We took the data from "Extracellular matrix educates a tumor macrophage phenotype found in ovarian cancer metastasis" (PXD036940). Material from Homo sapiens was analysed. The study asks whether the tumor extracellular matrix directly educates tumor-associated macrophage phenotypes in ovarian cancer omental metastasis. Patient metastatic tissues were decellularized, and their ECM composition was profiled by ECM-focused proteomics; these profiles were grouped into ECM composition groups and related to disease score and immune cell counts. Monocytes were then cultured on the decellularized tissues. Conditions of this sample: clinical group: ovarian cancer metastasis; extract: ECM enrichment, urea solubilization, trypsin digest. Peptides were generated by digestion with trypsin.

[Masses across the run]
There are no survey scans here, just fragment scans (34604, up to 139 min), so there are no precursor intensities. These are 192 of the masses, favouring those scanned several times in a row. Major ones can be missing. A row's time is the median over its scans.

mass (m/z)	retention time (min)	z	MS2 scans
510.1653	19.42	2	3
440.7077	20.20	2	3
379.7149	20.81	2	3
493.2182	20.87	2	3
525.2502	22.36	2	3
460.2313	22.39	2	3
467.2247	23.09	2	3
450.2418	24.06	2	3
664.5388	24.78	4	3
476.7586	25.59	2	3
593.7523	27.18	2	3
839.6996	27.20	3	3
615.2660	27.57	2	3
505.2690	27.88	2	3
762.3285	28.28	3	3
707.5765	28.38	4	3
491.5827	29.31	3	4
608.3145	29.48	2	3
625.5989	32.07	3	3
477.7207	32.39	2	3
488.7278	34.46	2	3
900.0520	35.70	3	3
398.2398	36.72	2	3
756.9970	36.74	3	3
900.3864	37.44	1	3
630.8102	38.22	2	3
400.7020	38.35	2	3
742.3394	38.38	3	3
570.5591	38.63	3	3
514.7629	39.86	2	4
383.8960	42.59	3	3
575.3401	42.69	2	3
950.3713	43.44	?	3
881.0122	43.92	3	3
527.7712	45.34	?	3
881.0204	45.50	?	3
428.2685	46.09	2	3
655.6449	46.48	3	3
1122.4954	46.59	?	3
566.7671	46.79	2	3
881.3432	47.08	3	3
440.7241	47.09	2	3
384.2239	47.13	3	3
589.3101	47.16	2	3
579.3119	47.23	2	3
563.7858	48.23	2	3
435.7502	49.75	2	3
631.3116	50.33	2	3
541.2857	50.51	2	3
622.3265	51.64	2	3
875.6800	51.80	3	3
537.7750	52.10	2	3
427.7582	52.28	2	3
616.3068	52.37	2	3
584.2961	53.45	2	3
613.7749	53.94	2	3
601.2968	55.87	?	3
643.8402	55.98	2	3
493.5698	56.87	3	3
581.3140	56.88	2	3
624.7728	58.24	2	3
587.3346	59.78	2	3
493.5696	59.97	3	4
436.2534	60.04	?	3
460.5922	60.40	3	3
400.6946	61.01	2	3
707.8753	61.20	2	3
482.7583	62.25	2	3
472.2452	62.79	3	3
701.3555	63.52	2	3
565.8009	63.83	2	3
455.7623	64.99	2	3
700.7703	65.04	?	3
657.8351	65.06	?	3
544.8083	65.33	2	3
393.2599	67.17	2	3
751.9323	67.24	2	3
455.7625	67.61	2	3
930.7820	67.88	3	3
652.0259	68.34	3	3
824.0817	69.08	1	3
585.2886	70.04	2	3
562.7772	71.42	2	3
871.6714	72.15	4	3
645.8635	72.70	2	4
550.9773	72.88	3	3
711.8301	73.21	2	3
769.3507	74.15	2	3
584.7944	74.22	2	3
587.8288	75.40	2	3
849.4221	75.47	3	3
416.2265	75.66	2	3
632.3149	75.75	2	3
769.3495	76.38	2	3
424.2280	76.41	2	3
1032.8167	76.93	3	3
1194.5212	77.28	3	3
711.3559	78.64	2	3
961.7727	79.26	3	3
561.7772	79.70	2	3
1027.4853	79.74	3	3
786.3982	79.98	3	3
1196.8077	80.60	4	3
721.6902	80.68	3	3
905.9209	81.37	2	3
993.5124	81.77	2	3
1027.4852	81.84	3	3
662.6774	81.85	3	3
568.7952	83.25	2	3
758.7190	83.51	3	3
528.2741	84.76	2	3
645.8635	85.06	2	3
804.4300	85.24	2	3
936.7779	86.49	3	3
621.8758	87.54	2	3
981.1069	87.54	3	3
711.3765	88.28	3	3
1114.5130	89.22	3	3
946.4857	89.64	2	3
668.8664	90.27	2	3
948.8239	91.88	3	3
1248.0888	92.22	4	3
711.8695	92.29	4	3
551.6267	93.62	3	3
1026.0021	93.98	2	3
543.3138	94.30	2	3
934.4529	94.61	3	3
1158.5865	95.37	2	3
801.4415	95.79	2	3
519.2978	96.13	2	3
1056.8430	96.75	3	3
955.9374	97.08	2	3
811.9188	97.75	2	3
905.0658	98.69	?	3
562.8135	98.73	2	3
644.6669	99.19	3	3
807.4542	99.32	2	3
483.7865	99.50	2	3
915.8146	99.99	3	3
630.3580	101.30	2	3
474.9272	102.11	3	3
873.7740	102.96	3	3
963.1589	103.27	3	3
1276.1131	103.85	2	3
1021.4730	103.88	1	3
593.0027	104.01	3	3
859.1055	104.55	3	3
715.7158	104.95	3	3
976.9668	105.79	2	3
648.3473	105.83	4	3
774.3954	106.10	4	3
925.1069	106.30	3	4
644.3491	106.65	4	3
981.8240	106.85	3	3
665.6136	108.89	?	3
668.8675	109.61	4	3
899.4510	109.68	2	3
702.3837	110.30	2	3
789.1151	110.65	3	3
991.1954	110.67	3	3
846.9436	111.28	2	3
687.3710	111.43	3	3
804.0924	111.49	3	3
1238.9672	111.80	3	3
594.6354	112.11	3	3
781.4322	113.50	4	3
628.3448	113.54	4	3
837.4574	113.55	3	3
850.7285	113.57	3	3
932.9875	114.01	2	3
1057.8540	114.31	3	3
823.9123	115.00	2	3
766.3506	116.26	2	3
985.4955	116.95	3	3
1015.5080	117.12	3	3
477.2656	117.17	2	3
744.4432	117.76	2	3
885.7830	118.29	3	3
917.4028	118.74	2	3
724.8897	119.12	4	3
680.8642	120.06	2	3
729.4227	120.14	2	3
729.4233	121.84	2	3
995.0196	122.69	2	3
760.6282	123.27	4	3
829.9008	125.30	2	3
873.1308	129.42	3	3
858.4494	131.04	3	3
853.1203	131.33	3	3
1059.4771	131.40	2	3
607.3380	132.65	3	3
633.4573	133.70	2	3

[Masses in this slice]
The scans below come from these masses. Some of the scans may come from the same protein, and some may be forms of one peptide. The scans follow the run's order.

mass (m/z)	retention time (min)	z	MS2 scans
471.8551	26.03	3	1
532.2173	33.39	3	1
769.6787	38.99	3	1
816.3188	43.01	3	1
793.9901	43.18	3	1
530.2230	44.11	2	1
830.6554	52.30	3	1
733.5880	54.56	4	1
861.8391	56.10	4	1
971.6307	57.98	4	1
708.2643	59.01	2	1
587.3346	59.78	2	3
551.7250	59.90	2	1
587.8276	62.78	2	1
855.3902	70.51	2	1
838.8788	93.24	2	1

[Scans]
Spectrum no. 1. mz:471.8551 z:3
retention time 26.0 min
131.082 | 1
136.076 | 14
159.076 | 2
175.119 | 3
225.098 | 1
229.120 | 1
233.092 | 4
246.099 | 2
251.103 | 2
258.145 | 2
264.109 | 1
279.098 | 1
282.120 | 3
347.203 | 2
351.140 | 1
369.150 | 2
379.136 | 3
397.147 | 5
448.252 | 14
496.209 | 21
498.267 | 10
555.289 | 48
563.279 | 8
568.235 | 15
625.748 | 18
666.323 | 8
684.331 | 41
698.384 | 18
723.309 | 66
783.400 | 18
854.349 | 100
Candidates: {"YDGSHMC(cam)DTTAR": "99%"}
Source protein: Nidogen-2 (NID2, Q14112)
Interpreted peaks:
| m/z | ion |
|---|---|
| 136.08 | Y immonium |
| 175.12 | y1 |
| 225.10 | int SH |
| 251.10 | a2 |
| 264.11 | int GSH-H2O |
| 279.10 | b2 |
| 282.12 | int GSH |
| 347.20 | y3 |
| 397.15 | int DGSH |
| 448.25 | y4 |
| 496.21 | y8²⁺ |
| 563.28 | y5 |
| 568.24 | y10²⁺ |
| 625.75 | y11²⁺ |
| 723.31 | y6 |
| 854.35 | y7 |

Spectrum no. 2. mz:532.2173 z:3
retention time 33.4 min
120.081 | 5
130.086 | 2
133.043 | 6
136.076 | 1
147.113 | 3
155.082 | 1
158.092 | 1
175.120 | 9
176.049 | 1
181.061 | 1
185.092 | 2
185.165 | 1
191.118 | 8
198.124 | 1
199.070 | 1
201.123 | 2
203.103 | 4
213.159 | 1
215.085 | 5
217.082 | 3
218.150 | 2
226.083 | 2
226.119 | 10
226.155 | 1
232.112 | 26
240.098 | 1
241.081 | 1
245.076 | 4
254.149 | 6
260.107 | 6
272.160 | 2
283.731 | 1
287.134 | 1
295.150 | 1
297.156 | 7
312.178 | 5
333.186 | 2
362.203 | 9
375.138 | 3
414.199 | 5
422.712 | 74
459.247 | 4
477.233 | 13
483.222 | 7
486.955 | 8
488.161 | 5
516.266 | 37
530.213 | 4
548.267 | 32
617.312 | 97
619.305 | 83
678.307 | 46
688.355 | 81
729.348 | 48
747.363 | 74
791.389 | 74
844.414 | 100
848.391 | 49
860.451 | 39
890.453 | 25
Candidates: {"C(cam)VDENEC(cam)ATGFHR": "99%"}
Source protein: Nidogen-2 (NID2, Q14112)
Interpreted peaks:
| m/z | ion |
|---|---|
| 120.08 | F immonium |
| 133.04 | a1 |
| 158.09 | y1-NH3 |
| 175.12 | y1 |
| 232.11 | a2 |
| 260.11 | b2 |
| 295.15 | y2-NH3 |
| 312.18 | y2 |
| 375.14 | b3 |
| 459.25 | y3 |
| 488.16 | int DENE |
| 516.27 | y4 |
| 617.31 | y5 |
| 688.36 | y6 |
| 848.39 | y7 |

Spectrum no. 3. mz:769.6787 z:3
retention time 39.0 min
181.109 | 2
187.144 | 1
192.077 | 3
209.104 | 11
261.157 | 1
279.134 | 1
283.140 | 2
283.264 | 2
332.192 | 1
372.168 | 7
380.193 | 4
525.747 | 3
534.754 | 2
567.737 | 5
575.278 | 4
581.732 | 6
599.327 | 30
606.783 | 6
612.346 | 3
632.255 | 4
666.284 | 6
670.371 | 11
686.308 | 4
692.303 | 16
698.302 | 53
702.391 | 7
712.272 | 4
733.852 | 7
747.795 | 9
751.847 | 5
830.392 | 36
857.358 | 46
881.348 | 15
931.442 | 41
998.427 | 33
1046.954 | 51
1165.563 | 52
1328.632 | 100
Candidates: {"ITPPANPC(cam)EDGSHTC(cam)APAGQAR": "90%"}
Source protein: Nidogen-2 (NID2, Q14112)
Interpreted peaks:
| m/z | ion |
|---|---|
| 187.14 | a2 |
| 283.14 | int PAN |
| 380.19 | int PPAN |
| 525.75 | y10-H2O²⁺ |
| 534.75 | y10²⁺ |
| 599.33 | y6 |
| 606.78 | y12²⁺ |
| 670.37 | y7 |
| 698.30 | y20³⁺ |
| 830.39 | y8 |
| 857.36 | y16²⁺ |
| 931.44 | y9 |
| 998.43 | y19²⁺ |
| 1046.95 | y20²⁺ |

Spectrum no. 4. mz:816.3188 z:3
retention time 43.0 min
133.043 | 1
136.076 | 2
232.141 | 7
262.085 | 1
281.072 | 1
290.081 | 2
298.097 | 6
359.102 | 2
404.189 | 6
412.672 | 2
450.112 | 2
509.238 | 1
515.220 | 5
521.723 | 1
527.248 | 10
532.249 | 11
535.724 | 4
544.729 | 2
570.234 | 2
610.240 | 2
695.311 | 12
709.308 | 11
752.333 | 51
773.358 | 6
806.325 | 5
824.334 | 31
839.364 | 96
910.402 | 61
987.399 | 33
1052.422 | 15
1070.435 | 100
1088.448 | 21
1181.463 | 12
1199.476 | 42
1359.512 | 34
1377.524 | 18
Candidates: {"C(cam)HPGTGVDYTC(cam)EC(cam)ASGYQGDGR": "95%"}
Source protein: Nidogen-2 (NID2, Q14112)
Interpreted peaks:
| m/z | ion |
|---|---|
| 133.04 | a1 |
| 136.08 | Y immonium |
| 232.14 | y2 |
| 262.09 | int TC(cam) |
| 290.08 | int C(cam)E |
| 298.10 | b2 |
| 404.19 | y4 |
| 412.67 | b8²⁺ |
| 450.11 | int C(cam)EC(cam) |
| 515.22 | y5-NH3 |
| 527.25 | int PGTGVD |
| 532.25 | y5 |
| 535.72 | y10²⁺ |
| 544.73 | b10²⁺ |
| 610.24 | b6 |
| 695.31 | y6 |
| 709.31 | b7 |
| 752.33 | y7 |
| 806.33 | b8-H2O |
| 824.33 | b8 |
| 839.36 | y8 |
| 910.40 | y9 |
| 987.40 | b9 |
| 1052.42 | y10-H2O |
| 1070.44 | y10 |
| 1088.45 | b10 |
| 1181.46 | y11-H2O |
| 1199.48 | y11 |
| 1359.51 | y12 |
| 1377.52 | b12 |

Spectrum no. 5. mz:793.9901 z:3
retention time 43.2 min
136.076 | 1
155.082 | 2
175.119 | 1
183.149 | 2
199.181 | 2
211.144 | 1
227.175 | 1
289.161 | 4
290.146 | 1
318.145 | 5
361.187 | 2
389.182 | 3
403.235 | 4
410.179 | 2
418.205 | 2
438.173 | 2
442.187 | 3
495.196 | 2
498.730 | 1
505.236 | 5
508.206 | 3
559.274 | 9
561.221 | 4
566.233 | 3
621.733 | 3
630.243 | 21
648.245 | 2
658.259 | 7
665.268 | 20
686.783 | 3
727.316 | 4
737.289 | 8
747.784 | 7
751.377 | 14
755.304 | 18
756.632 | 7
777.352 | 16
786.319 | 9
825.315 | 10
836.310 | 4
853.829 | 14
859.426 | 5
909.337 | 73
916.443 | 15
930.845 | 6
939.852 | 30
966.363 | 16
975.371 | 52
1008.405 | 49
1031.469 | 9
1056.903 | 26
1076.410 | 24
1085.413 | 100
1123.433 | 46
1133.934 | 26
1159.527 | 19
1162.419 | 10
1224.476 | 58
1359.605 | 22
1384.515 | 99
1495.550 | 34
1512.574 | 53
Candidates: {"LPGYAGDGHQC(cam)TDVDEC(cam)SENR": "99%"}
Source protein: Nidogen-2 (NID2, Q14112)
Interpreted peaks:
| m/z | ion |
|---|---|
| 136.08 | Y immonium |
| 155.08 | int PG |
| 175.12 | y1 |
| 183.15 | a2 |
| 211.14 | b2 |
| 289.16 | y2 |
| 318.15 | int PGY |
| 389.18 | int PGYA |
| 418.21 | y3 |
| 438.17 | int DGHQ |
| 498.73 | b10²⁺ |
| 505.24 | y4 |
| 648.25 | y5-NH3 |
| 665.27 | y5 |
| 686.78 | b13²⁺ |
| 727.32 | b14-H2O²⁺ |
| 747.78 | y12-H2O²⁺ |
| 825.32 | y13²⁺ |
| 853.83 | y14²⁺ |
| 909.34 | y7 |
| 930.85 | y16-H2O²⁺ |
| 939.85 | y16²⁺ |
| 966.36 | y17-H2O²⁺ |
| 975.37 | y17²⁺ |
| 1008.41 | y8 |
| 1056.90 | y18²⁺ |
| 1076.41 | y19-H2O²⁺ |
| 1085.41 | y19²⁺ |
| 1123.43 | y9 |
| 1133.93 | y20²⁺ |
| 1224.48 | y10 |
| 1384.52 | y11 |
| 1495.55 | y12-NH3 |
| 1512.57 | y12 |

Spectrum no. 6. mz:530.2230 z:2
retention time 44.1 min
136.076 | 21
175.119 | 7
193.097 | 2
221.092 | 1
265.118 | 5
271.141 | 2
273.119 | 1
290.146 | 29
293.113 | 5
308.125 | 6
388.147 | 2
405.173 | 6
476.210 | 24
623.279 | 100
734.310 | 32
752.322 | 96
Candidates: {"SGYEFADDR": "99%"}
Source protein: Nidogen-2 (NID2, Q14112)
Interpreted peaks:
| m/z | ion |
|---|---|
| 136.08 | Y immonium |
| 175.12 | y1 |
| 193.10 | int GY-CO |
| 221.09 | int GY |
| 265.12 | int YE-CO |
| 273.12 | y2-NH3 |
| 290.15 | y2 |
| 293.11 | int YE |
| 308.13 | b3 |
| 388.15 | y3-NH3 |
| 405.17 | y3 |
| 476.21 | y4 |
| 623.28 | y5 |
| 734.31 | y6-H2O |
| 752.32 | y6 |

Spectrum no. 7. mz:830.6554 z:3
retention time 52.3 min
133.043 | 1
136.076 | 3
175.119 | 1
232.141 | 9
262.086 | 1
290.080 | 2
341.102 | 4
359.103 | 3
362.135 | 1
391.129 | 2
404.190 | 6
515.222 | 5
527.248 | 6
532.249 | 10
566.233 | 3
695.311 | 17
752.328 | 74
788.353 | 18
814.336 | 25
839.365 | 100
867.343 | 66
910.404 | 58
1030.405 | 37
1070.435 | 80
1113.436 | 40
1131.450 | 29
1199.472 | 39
Relative to scan 4, the neutral mass is about 43.01 Da heavier. The peaks in common include that scan's y2, y4, y5, y6, y8, y9, y10 and y11. Moved by the same mass, divided by the ion's charge: that scan's b2 to 341.10, b8 to 867.34, b9 to 1030.41, b10 to 1131.45, b10²⁺ to 566.23.
Candidates: {"(carb)-C(cam)HPGTGVDYTC(cam)EC(cam)ASGYQGDGR": "80%"}
Source protein: Nidogen-2 (NID2, Q14112), if the peptide is right
Interpreted peaks:
| m/z | ion |
|---|---|
| 133.04 | C(cam) immonium |
| 136.08 | Y immonium |
| 175.12 | y1 |
| 232.14 | y2 |
| 262.09 | int TC(cam) |
| 290.08 | int C(cam)E |
| 341.10 | b2 |
| 391.13 | int TC(cam)E |
| 404.19 | y4 |
| 515.22 | y5-NH3 |
| 527.25 | int PGTGVD |
| 532.25 | y5 |
| 566.23 | b10²⁺ |
| 695.31 | y6 |
| 839.37 | y8 |
| 867.34 | b8 |
| 910.40 | y9 |
| 1030.41 | b9 |
| 1070.44 | y10 |
| 1113.44 | b10-H2O |
| 1131.45 | b10 |
| 1199.47 | y11 |

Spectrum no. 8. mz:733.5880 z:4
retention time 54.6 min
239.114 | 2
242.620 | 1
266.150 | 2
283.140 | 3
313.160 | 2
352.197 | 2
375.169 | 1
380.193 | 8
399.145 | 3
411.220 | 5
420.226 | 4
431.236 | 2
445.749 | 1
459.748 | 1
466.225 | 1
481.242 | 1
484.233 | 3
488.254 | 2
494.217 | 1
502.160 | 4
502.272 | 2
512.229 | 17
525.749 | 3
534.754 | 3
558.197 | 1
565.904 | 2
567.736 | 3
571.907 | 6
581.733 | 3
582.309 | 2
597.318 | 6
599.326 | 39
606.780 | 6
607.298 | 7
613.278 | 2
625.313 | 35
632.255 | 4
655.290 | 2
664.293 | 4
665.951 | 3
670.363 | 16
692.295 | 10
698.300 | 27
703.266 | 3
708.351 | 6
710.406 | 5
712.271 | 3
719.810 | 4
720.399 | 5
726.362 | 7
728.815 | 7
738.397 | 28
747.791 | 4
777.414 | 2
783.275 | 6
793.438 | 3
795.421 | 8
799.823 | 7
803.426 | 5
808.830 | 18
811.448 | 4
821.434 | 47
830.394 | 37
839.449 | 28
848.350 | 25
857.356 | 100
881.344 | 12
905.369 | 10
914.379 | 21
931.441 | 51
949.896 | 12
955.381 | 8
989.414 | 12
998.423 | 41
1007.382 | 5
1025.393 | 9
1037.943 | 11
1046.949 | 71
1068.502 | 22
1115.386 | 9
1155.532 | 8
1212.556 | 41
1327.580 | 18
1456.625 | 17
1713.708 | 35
Compared with scan 3, this peptide measures about 624.31 Da heavier. The peaks in common include that scan's y8, y9, y10²⁺, y12²⁺, y16²⁺, y19²⁺, y20²⁺ and y20³⁺.
Candidates: {"HTC(cam)ILITPPANPC(cam)EDGSHTC(cam)APAGQAR": "99%"}
Source protein: Nidogen-2 (NID2, Q14112)
Interpreted peaks:
| m/z | ion |
|---|---|
| 239.11 | b2 |
| 266.15 | int PPA |
| 283.14 | int PAN |
| 313.16 | b5²⁺ |
| 375.17 | int TC(cam)I |
| 380.19 | int PPAN |
| 399.15 | b3 |
| 411.22 | b7-H2O²⁺ |
| 420.23 | b7²⁺ |
| 431.24 | y4 |
| 459.75 | b8-H2O²⁺ |
| 466.23 | y9²⁺ |
| 484.23 | a4 |
| 488.25 | int TC(cam)IL |
| 494.22 | b4-H2O |
| 502.16 | int PC(cam)ED |
| 502.27 | y5 |
| 512.23 | b4 |
| 525.75 | y10-H2O²⁺ |
| 534.75 | y10²⁺ |
| 571.91 | y16³⁺ |
| 597.32 | a5 |
| 599.33 | y6 |
| 606.78 | y12²⁺ |
| 607.30 | b5-H2O |
| 625.31 | b5 |
| 655.29 | y13-H2O²⁺ |
| 664.29 | y13²⁺ |
| 665.95 | y19³⁺ |
| 670.36 | y7 |
| 698.30 | y20³⁺ |
| 710.41 | a6 |
| 719.81 | y14-H2O²⁺ |
| 728.82 | y14²⁺ |
| 738.40 | b6 |
| 799.82 | y15-H2O²⁺ |
| 808.83 | y15²⁺ |
| 811.45 | a7 |
| 821.43 | b7-H2O |
| 830.39 | y8 |
| 839.45 | b7 |
| 848.35 | y16-H2O²⁺ |
| 857.36 | y16²⁺ |
| 905.37 | y17-H2O²⁺ |
| 914.38 | y17²⁺ |
| 931.44 | y9 |
| 949.90 | y18²⁺ |
| 989.41 | y19-H2O²⁺ |
| 998.42 | y19²⁺ |
| 1037.94 | y20-H2O²⁺ |
| 1046.95 | y20²⁺ |
| 1068.50 | y10 |
| 1155.53 | y11 |
| 1212.56 | y12 |
| 1327.58 | y13 |
| 1456.63 | y14 |
| 1713.71 | y16 |

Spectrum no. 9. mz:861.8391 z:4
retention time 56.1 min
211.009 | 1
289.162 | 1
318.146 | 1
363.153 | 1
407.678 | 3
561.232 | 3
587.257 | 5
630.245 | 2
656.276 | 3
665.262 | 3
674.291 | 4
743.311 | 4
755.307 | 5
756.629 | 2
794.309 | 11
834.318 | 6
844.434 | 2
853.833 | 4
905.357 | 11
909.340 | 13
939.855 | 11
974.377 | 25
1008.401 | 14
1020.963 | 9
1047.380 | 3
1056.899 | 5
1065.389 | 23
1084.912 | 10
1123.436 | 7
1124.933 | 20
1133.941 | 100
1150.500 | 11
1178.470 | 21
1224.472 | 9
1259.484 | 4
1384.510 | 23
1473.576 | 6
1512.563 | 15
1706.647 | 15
Against scan 5, the neutral mass is about 1064.38 Da heavier. Shared peaks include scan 5's y9, y10, y11, y12, y14²⁺, y16²⁺, y18²⁺ and y20²⁺.
Candidates: {"HGGSTFSC(cam)AC(cam)LPGYAGDGHQC(cam)TDVDEC(cam)SENR": "99%"}
Source protein: Nidogen-2 (NID2, Q14112)
Interpreted peaks:
| m/z | ion |
|---|---|
| 289.16 | y2 |
| 318.15 | int PGY |
| 561.23 | int PGYAGD |
| 587.26 | b6 |
| 656.28 | b7-H2O |
| 665.26 | y5 |
| 674.29 | b7 |
| 794.31 | y6 |
| 834.32 | b8 |
| 853.83 | y14²⁺ |
| 905.36 | b9 |
| 909.34 | y7 |
| 939.86 | y16²⁺ |
| 1008.40 | y8 |
| 1047.38 | b10-H2O |
| 1056.90 | y18²⁺ |
| 1065.39 | b10 |
| 1123.44 | y9 |
| 1124.93 | y20-H2O²⁺ |
| 1133.94 | y20²⁺ |
| 1178.47 | b11 |
| 1224.47 | y10 |
| 1384.51 | y11 |
| 1512.56 | y12 |
| 1706.65 | y14 |

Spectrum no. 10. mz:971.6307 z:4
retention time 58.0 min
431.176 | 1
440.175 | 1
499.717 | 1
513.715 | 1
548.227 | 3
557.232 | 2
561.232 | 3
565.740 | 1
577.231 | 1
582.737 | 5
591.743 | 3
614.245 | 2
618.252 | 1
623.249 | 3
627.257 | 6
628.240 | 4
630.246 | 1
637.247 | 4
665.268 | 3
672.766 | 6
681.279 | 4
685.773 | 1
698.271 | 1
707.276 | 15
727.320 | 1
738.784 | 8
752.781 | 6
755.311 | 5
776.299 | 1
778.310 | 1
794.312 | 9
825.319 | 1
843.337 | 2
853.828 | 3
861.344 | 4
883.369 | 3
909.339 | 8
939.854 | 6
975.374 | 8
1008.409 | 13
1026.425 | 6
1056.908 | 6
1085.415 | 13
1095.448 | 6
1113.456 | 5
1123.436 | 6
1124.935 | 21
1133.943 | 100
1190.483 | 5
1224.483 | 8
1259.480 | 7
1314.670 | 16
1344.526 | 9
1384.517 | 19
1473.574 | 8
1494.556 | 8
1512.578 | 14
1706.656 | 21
Relative to scan 9, this peptide measures about 439.17 Da heavier. Shared peaks include scan 9's y10, y11, y12, y14, y14²⁺, y16²⁺, y18²⁺ and y20²⁺. Shifted by that mass: that scan's b6 to 1026.43 (b9 here), b7 to 1113.46 (b10 here), b9 to 1344.53 (b12 here).
Candidates: {"(carb)-C(cam)VHHGGSTFSC(cam)AC(cam)LPGYAGDGHQC(cam)TDVDEC(cam)SENR": "90%"}
Source protein: Nidogen-2 (NID2, Q14112)
Interpreted peaks:
| m/z | ion |
|---|---|
| 431.18 | b8-H2O²⁺ |
| 440.18 | b3 |
| 513.72 | b9²⁺ |
| 548.23 | b10-H2O²⁺ |
| 557.23 | b10²⁺ |
| 561.23 | int PGYAGD |
| 577.23 | b4 |
| 628.24 | b11-H2O²⁺ |
| 637.25 | b11²⁺ |
| 665.27 | y5 |
| 672.77 | b12²⁺ |
| 752.78 | b13²⁺ |
| 776.30 | y6-H2O |
| 778.31 | b7 |
| 794.31 | y6 |
| 825.32 | y13²⁺ |
| 853.83 | y14²⁺ |
| 861.34 | b8-H2O |
| 909.34 | y7 |
| 939.85 | y16²⁺ |
| 975.37 | y17²⁺ |
| 1008.41 | y8 |
| 1026.43 | b9 |
| 1056.91 | y18²⁺ |
| 1085.42 | y19²⁺ |
| 1095.45 | b10-H2O |
| 1113.46 | b10 |
| 1123.44 | y9 |
| 1124.94 | y20-H2O²⁺ |
| 1133.94 | y20²⁺ |
| 1190.48 | y21²⁺ |
| 1224.48 | y10 |
| 1344.53 | b12 |
| 1384.52 | y11 |
| 1494.56 | y12-H2O |
| 1512.58 | y12 |
| 1706.66 | y14 |

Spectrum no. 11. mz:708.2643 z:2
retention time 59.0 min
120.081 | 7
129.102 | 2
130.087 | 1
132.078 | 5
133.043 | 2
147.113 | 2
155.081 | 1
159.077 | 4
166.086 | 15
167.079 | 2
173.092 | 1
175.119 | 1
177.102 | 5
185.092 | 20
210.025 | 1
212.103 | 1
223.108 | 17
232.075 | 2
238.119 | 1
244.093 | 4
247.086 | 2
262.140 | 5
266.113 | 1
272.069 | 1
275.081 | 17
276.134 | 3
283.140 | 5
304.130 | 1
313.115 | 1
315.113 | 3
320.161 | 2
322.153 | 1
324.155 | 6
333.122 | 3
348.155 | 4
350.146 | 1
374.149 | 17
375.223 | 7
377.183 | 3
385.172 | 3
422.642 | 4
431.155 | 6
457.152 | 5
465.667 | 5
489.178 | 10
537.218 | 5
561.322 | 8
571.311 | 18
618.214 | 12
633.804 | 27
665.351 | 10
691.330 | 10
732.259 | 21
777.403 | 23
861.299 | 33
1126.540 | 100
Candidates: {"NC(cam)VDENEC(cam)ATGF": "99%"}
Source protein: Nidogen-2 (NID2, Q14112)
Interpreted peaks:
| m/z | ion |
|---|---|
| 120.08 | F immonium |
| 133.04 | C(cam) immonium |
| 166.09 | y1 |
| 223.11 | y2 |
| 247.09 | a2 |
| 275.08 | b2 |
| 315.11 | int C(cam)AT-H2O |
| 324.16 | y3 |
| 333.12 | int C(cam)AT |
| 374.15 | b3 |
| 377.18 | y4-H2O |
| 489.18 | b4 |
| 618.21 | b5 |
| 732.26 | b6 |
| 861.30 | b7 |

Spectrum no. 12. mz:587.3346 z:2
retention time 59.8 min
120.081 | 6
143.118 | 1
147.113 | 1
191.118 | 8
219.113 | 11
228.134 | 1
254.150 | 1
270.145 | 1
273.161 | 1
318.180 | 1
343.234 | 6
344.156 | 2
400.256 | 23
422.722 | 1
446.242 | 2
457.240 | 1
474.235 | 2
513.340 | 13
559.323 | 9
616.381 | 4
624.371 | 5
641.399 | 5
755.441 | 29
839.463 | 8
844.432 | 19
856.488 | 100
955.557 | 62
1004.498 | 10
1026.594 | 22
Candidates: {"FAVTNQIGPVK": "99%"}
Source protein: Nidogen-2 (NID2, Q14112)
Interpreted peaks:
| m/z | ion |
|---|---|
| 120.08 | F immonium |
| 147.11 | y1 |
| 191.12 | a2 |
| 219.11 | b2 |
| 254.15 | int GPV |
| 318.18 | b3 |
| 343.23 | y3 |
| 344.16 | int TNQ |
| 400.26 | y4 |
| 457.24 | int TNQI |
| 513.34 | y5 |
| 624.37 | y6-NH3 |
| 641.40 | y6 |
| 755.44 | y7 |
| 839.46 | y8-NH3 |
| 856.49 | y8 |
| 955.56 | y9 |
| 1026.59 | y10 |

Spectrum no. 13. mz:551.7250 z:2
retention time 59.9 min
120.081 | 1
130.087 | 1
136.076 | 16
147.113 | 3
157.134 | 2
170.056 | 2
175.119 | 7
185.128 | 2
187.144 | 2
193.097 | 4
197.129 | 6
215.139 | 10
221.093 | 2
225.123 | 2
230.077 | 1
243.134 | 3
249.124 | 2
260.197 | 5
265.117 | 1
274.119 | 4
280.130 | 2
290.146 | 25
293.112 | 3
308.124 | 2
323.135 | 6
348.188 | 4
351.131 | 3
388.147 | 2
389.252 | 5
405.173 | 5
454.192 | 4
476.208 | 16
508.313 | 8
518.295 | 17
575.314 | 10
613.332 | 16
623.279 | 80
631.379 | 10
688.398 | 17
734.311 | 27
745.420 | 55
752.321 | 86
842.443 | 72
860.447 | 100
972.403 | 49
Relative to scan 6, this peptide measures about 43.00 Da heavier. The peaks in common include that scan's y1, y2, y3, y4, y5 and y6. Moved by the same mass: scan 6's b3 to 351.13.
Candidates: {"(carb)-SGYEFADDR": "85%"}
Source protein: Nidogen-2 (NID2, Q14112)
Interpreted peaks:
| m/z | ion |
|---|---|
| 120.08 | F immonium |
| 136.08 | Y immonium |
| 170.06 | b2-H2O |
| 175.12 | y1 |
| 193.10 | int GY-CO |
| 221.09 | int GY |
| 265.12 | int YE-CO |
| 290.15 | y2 |
| 293.11 | int YE |
| 323.14 | a3 |
| 351.13 | b3 |
| 388.15 | y3-NH3 |
| 405.17 | y3 |
| 476.21 | y4 |
| 623.28 | y5 |
| 734.31 | y6-H2O |
| 752.32 | y6 |
| 972.40 | y8 |

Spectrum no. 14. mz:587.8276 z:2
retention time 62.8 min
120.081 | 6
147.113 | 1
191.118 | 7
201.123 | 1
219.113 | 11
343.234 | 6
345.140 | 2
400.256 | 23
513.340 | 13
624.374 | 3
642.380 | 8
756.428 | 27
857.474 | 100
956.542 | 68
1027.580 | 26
Compared with scan 12, this peptide measures about 0.99 Da heavier. Shared peaks include scan 12's b2, y1, y3, y4 and y5. Moved by the same mass: scan 12's y6 to 642.38, y7 to 756.43, y8 to 857.47, y9 to 956.54, y10 to 1027.58.
Candidates: {"FAVTNQ(deam)IGPVK": "75%", "FAVTN(deam)QIGPVK": "20%"}
The fragments leave the site open.
Source protein: Nidogen-2 (NID2, Q14112)
Interpreted peaks for the leading candidate:
| m/z | ion |
|---|---|
| 120.08 | F immonium |
| 147.11 | y1 |
| 191.12 | a2 |
| 201.12 | int VT |
| 219.11 | b2 |
| 343.23 | y3 |
| 345.14 | int TNQ(deam) |
| 400.26 | y4 |
| 513.34 | y5 |
| 642.38 | y6 |
| 756.43 | y7 |
| 857.47 | y8 |
| 956.54 | y9 |
| 1027.58 | y10 |

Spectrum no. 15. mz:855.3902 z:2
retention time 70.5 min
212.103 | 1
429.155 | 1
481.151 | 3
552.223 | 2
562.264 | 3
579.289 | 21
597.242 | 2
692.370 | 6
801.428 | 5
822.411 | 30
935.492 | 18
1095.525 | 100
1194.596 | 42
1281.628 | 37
Candidates: none found

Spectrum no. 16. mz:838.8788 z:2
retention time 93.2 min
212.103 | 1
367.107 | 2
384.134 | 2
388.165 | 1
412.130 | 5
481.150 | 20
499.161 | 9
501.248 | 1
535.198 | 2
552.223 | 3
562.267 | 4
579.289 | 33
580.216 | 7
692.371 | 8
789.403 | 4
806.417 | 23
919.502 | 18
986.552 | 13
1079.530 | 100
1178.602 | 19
Candidates: {"C(pyrocam)GPNSVC(cam)INLPGSYR": "70%"}
Source protein: Nidogen-2 (NID2, Q14112), if the peptide is right
Interpreted peaks:
| m/z | ion |
|---|---|
| 212.10 | int PN |
| 384.13 | a4 |
| 388.17 | int C(cam)IN |
| 412.13 | b4 |
| 481.15 | b5-H2O |
| 499.16 | b5 |
| 501.25 | int C(cam)INL |
| 562.27 | y5-NH3 |
| 579.29 | y5 |
| 580.22 | b6-H2O |
| 692.37 | y6 |
| 806.42 | y7 |
| 919.50 | y8 |
| 1079.53 | y9 |
| 1178.60 | y10 |

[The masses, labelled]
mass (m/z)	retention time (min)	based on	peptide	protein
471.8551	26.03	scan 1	YDGSHMC(cam)DTTAR	NID2
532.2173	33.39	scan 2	C(cam)VDENEC(cam)ATGFHR	NID2
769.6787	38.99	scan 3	ITPPANPC(cam)EDGSHTC(cam)APAGQAR	NID2
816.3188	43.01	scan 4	C(cam)HPGTGVDYTC(cam)EC(cam)ASGYQGDGR	NID2
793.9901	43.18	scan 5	LPGYAGDGHQC(cam)TDVDEC(cam)SENR	NID2
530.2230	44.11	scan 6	SGYEFADDR	NID2
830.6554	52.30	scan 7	(carb)-C(cam)HPGTGVDYTC(cam)EC(cam)ASGYQGDGR (uncertain)	NID2, if the peptide is right
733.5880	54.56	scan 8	HTC(cam)ILITPPANPC(cam)EDGSHTC(cam)APAGQAR	NID2
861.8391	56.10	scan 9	HGGSTFSC(cam)AC(cam)LPGYAGDGHQC(cam)TDVDEC(cam)SENR	NID2
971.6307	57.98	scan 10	(carb)-C(cam)VHHGGSTFSC(cam)AC(cam)LPGYAGDGHQC(cam)TDVDEC(cam)SENR	NID2
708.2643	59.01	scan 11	NC(cam)VDENEC(cam)ATGF	NID2
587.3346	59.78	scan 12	FAVTNQIGPVK	NID2
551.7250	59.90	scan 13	(carb)-SGYEFADDR	NID2
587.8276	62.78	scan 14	FAVTNQ(deam)IGPVK (site uncertain)	NID2
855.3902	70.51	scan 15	not assigned	-
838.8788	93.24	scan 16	C(pyrocam)GPNSVC(cam)INLPGSYR (uncertain)	NID2, if the peptide is right

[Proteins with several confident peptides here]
- Scans 1, 2, 3, 4, 5, 6, 8, 9, 10, 11, 12, 13 and 14: 11 peptides of Nidogen-2 (NID2, Q14112). These scans cover residues 742-752, 764-811 and 831-900 of its 1375 residues. Scans 7 and 16 may belong here too.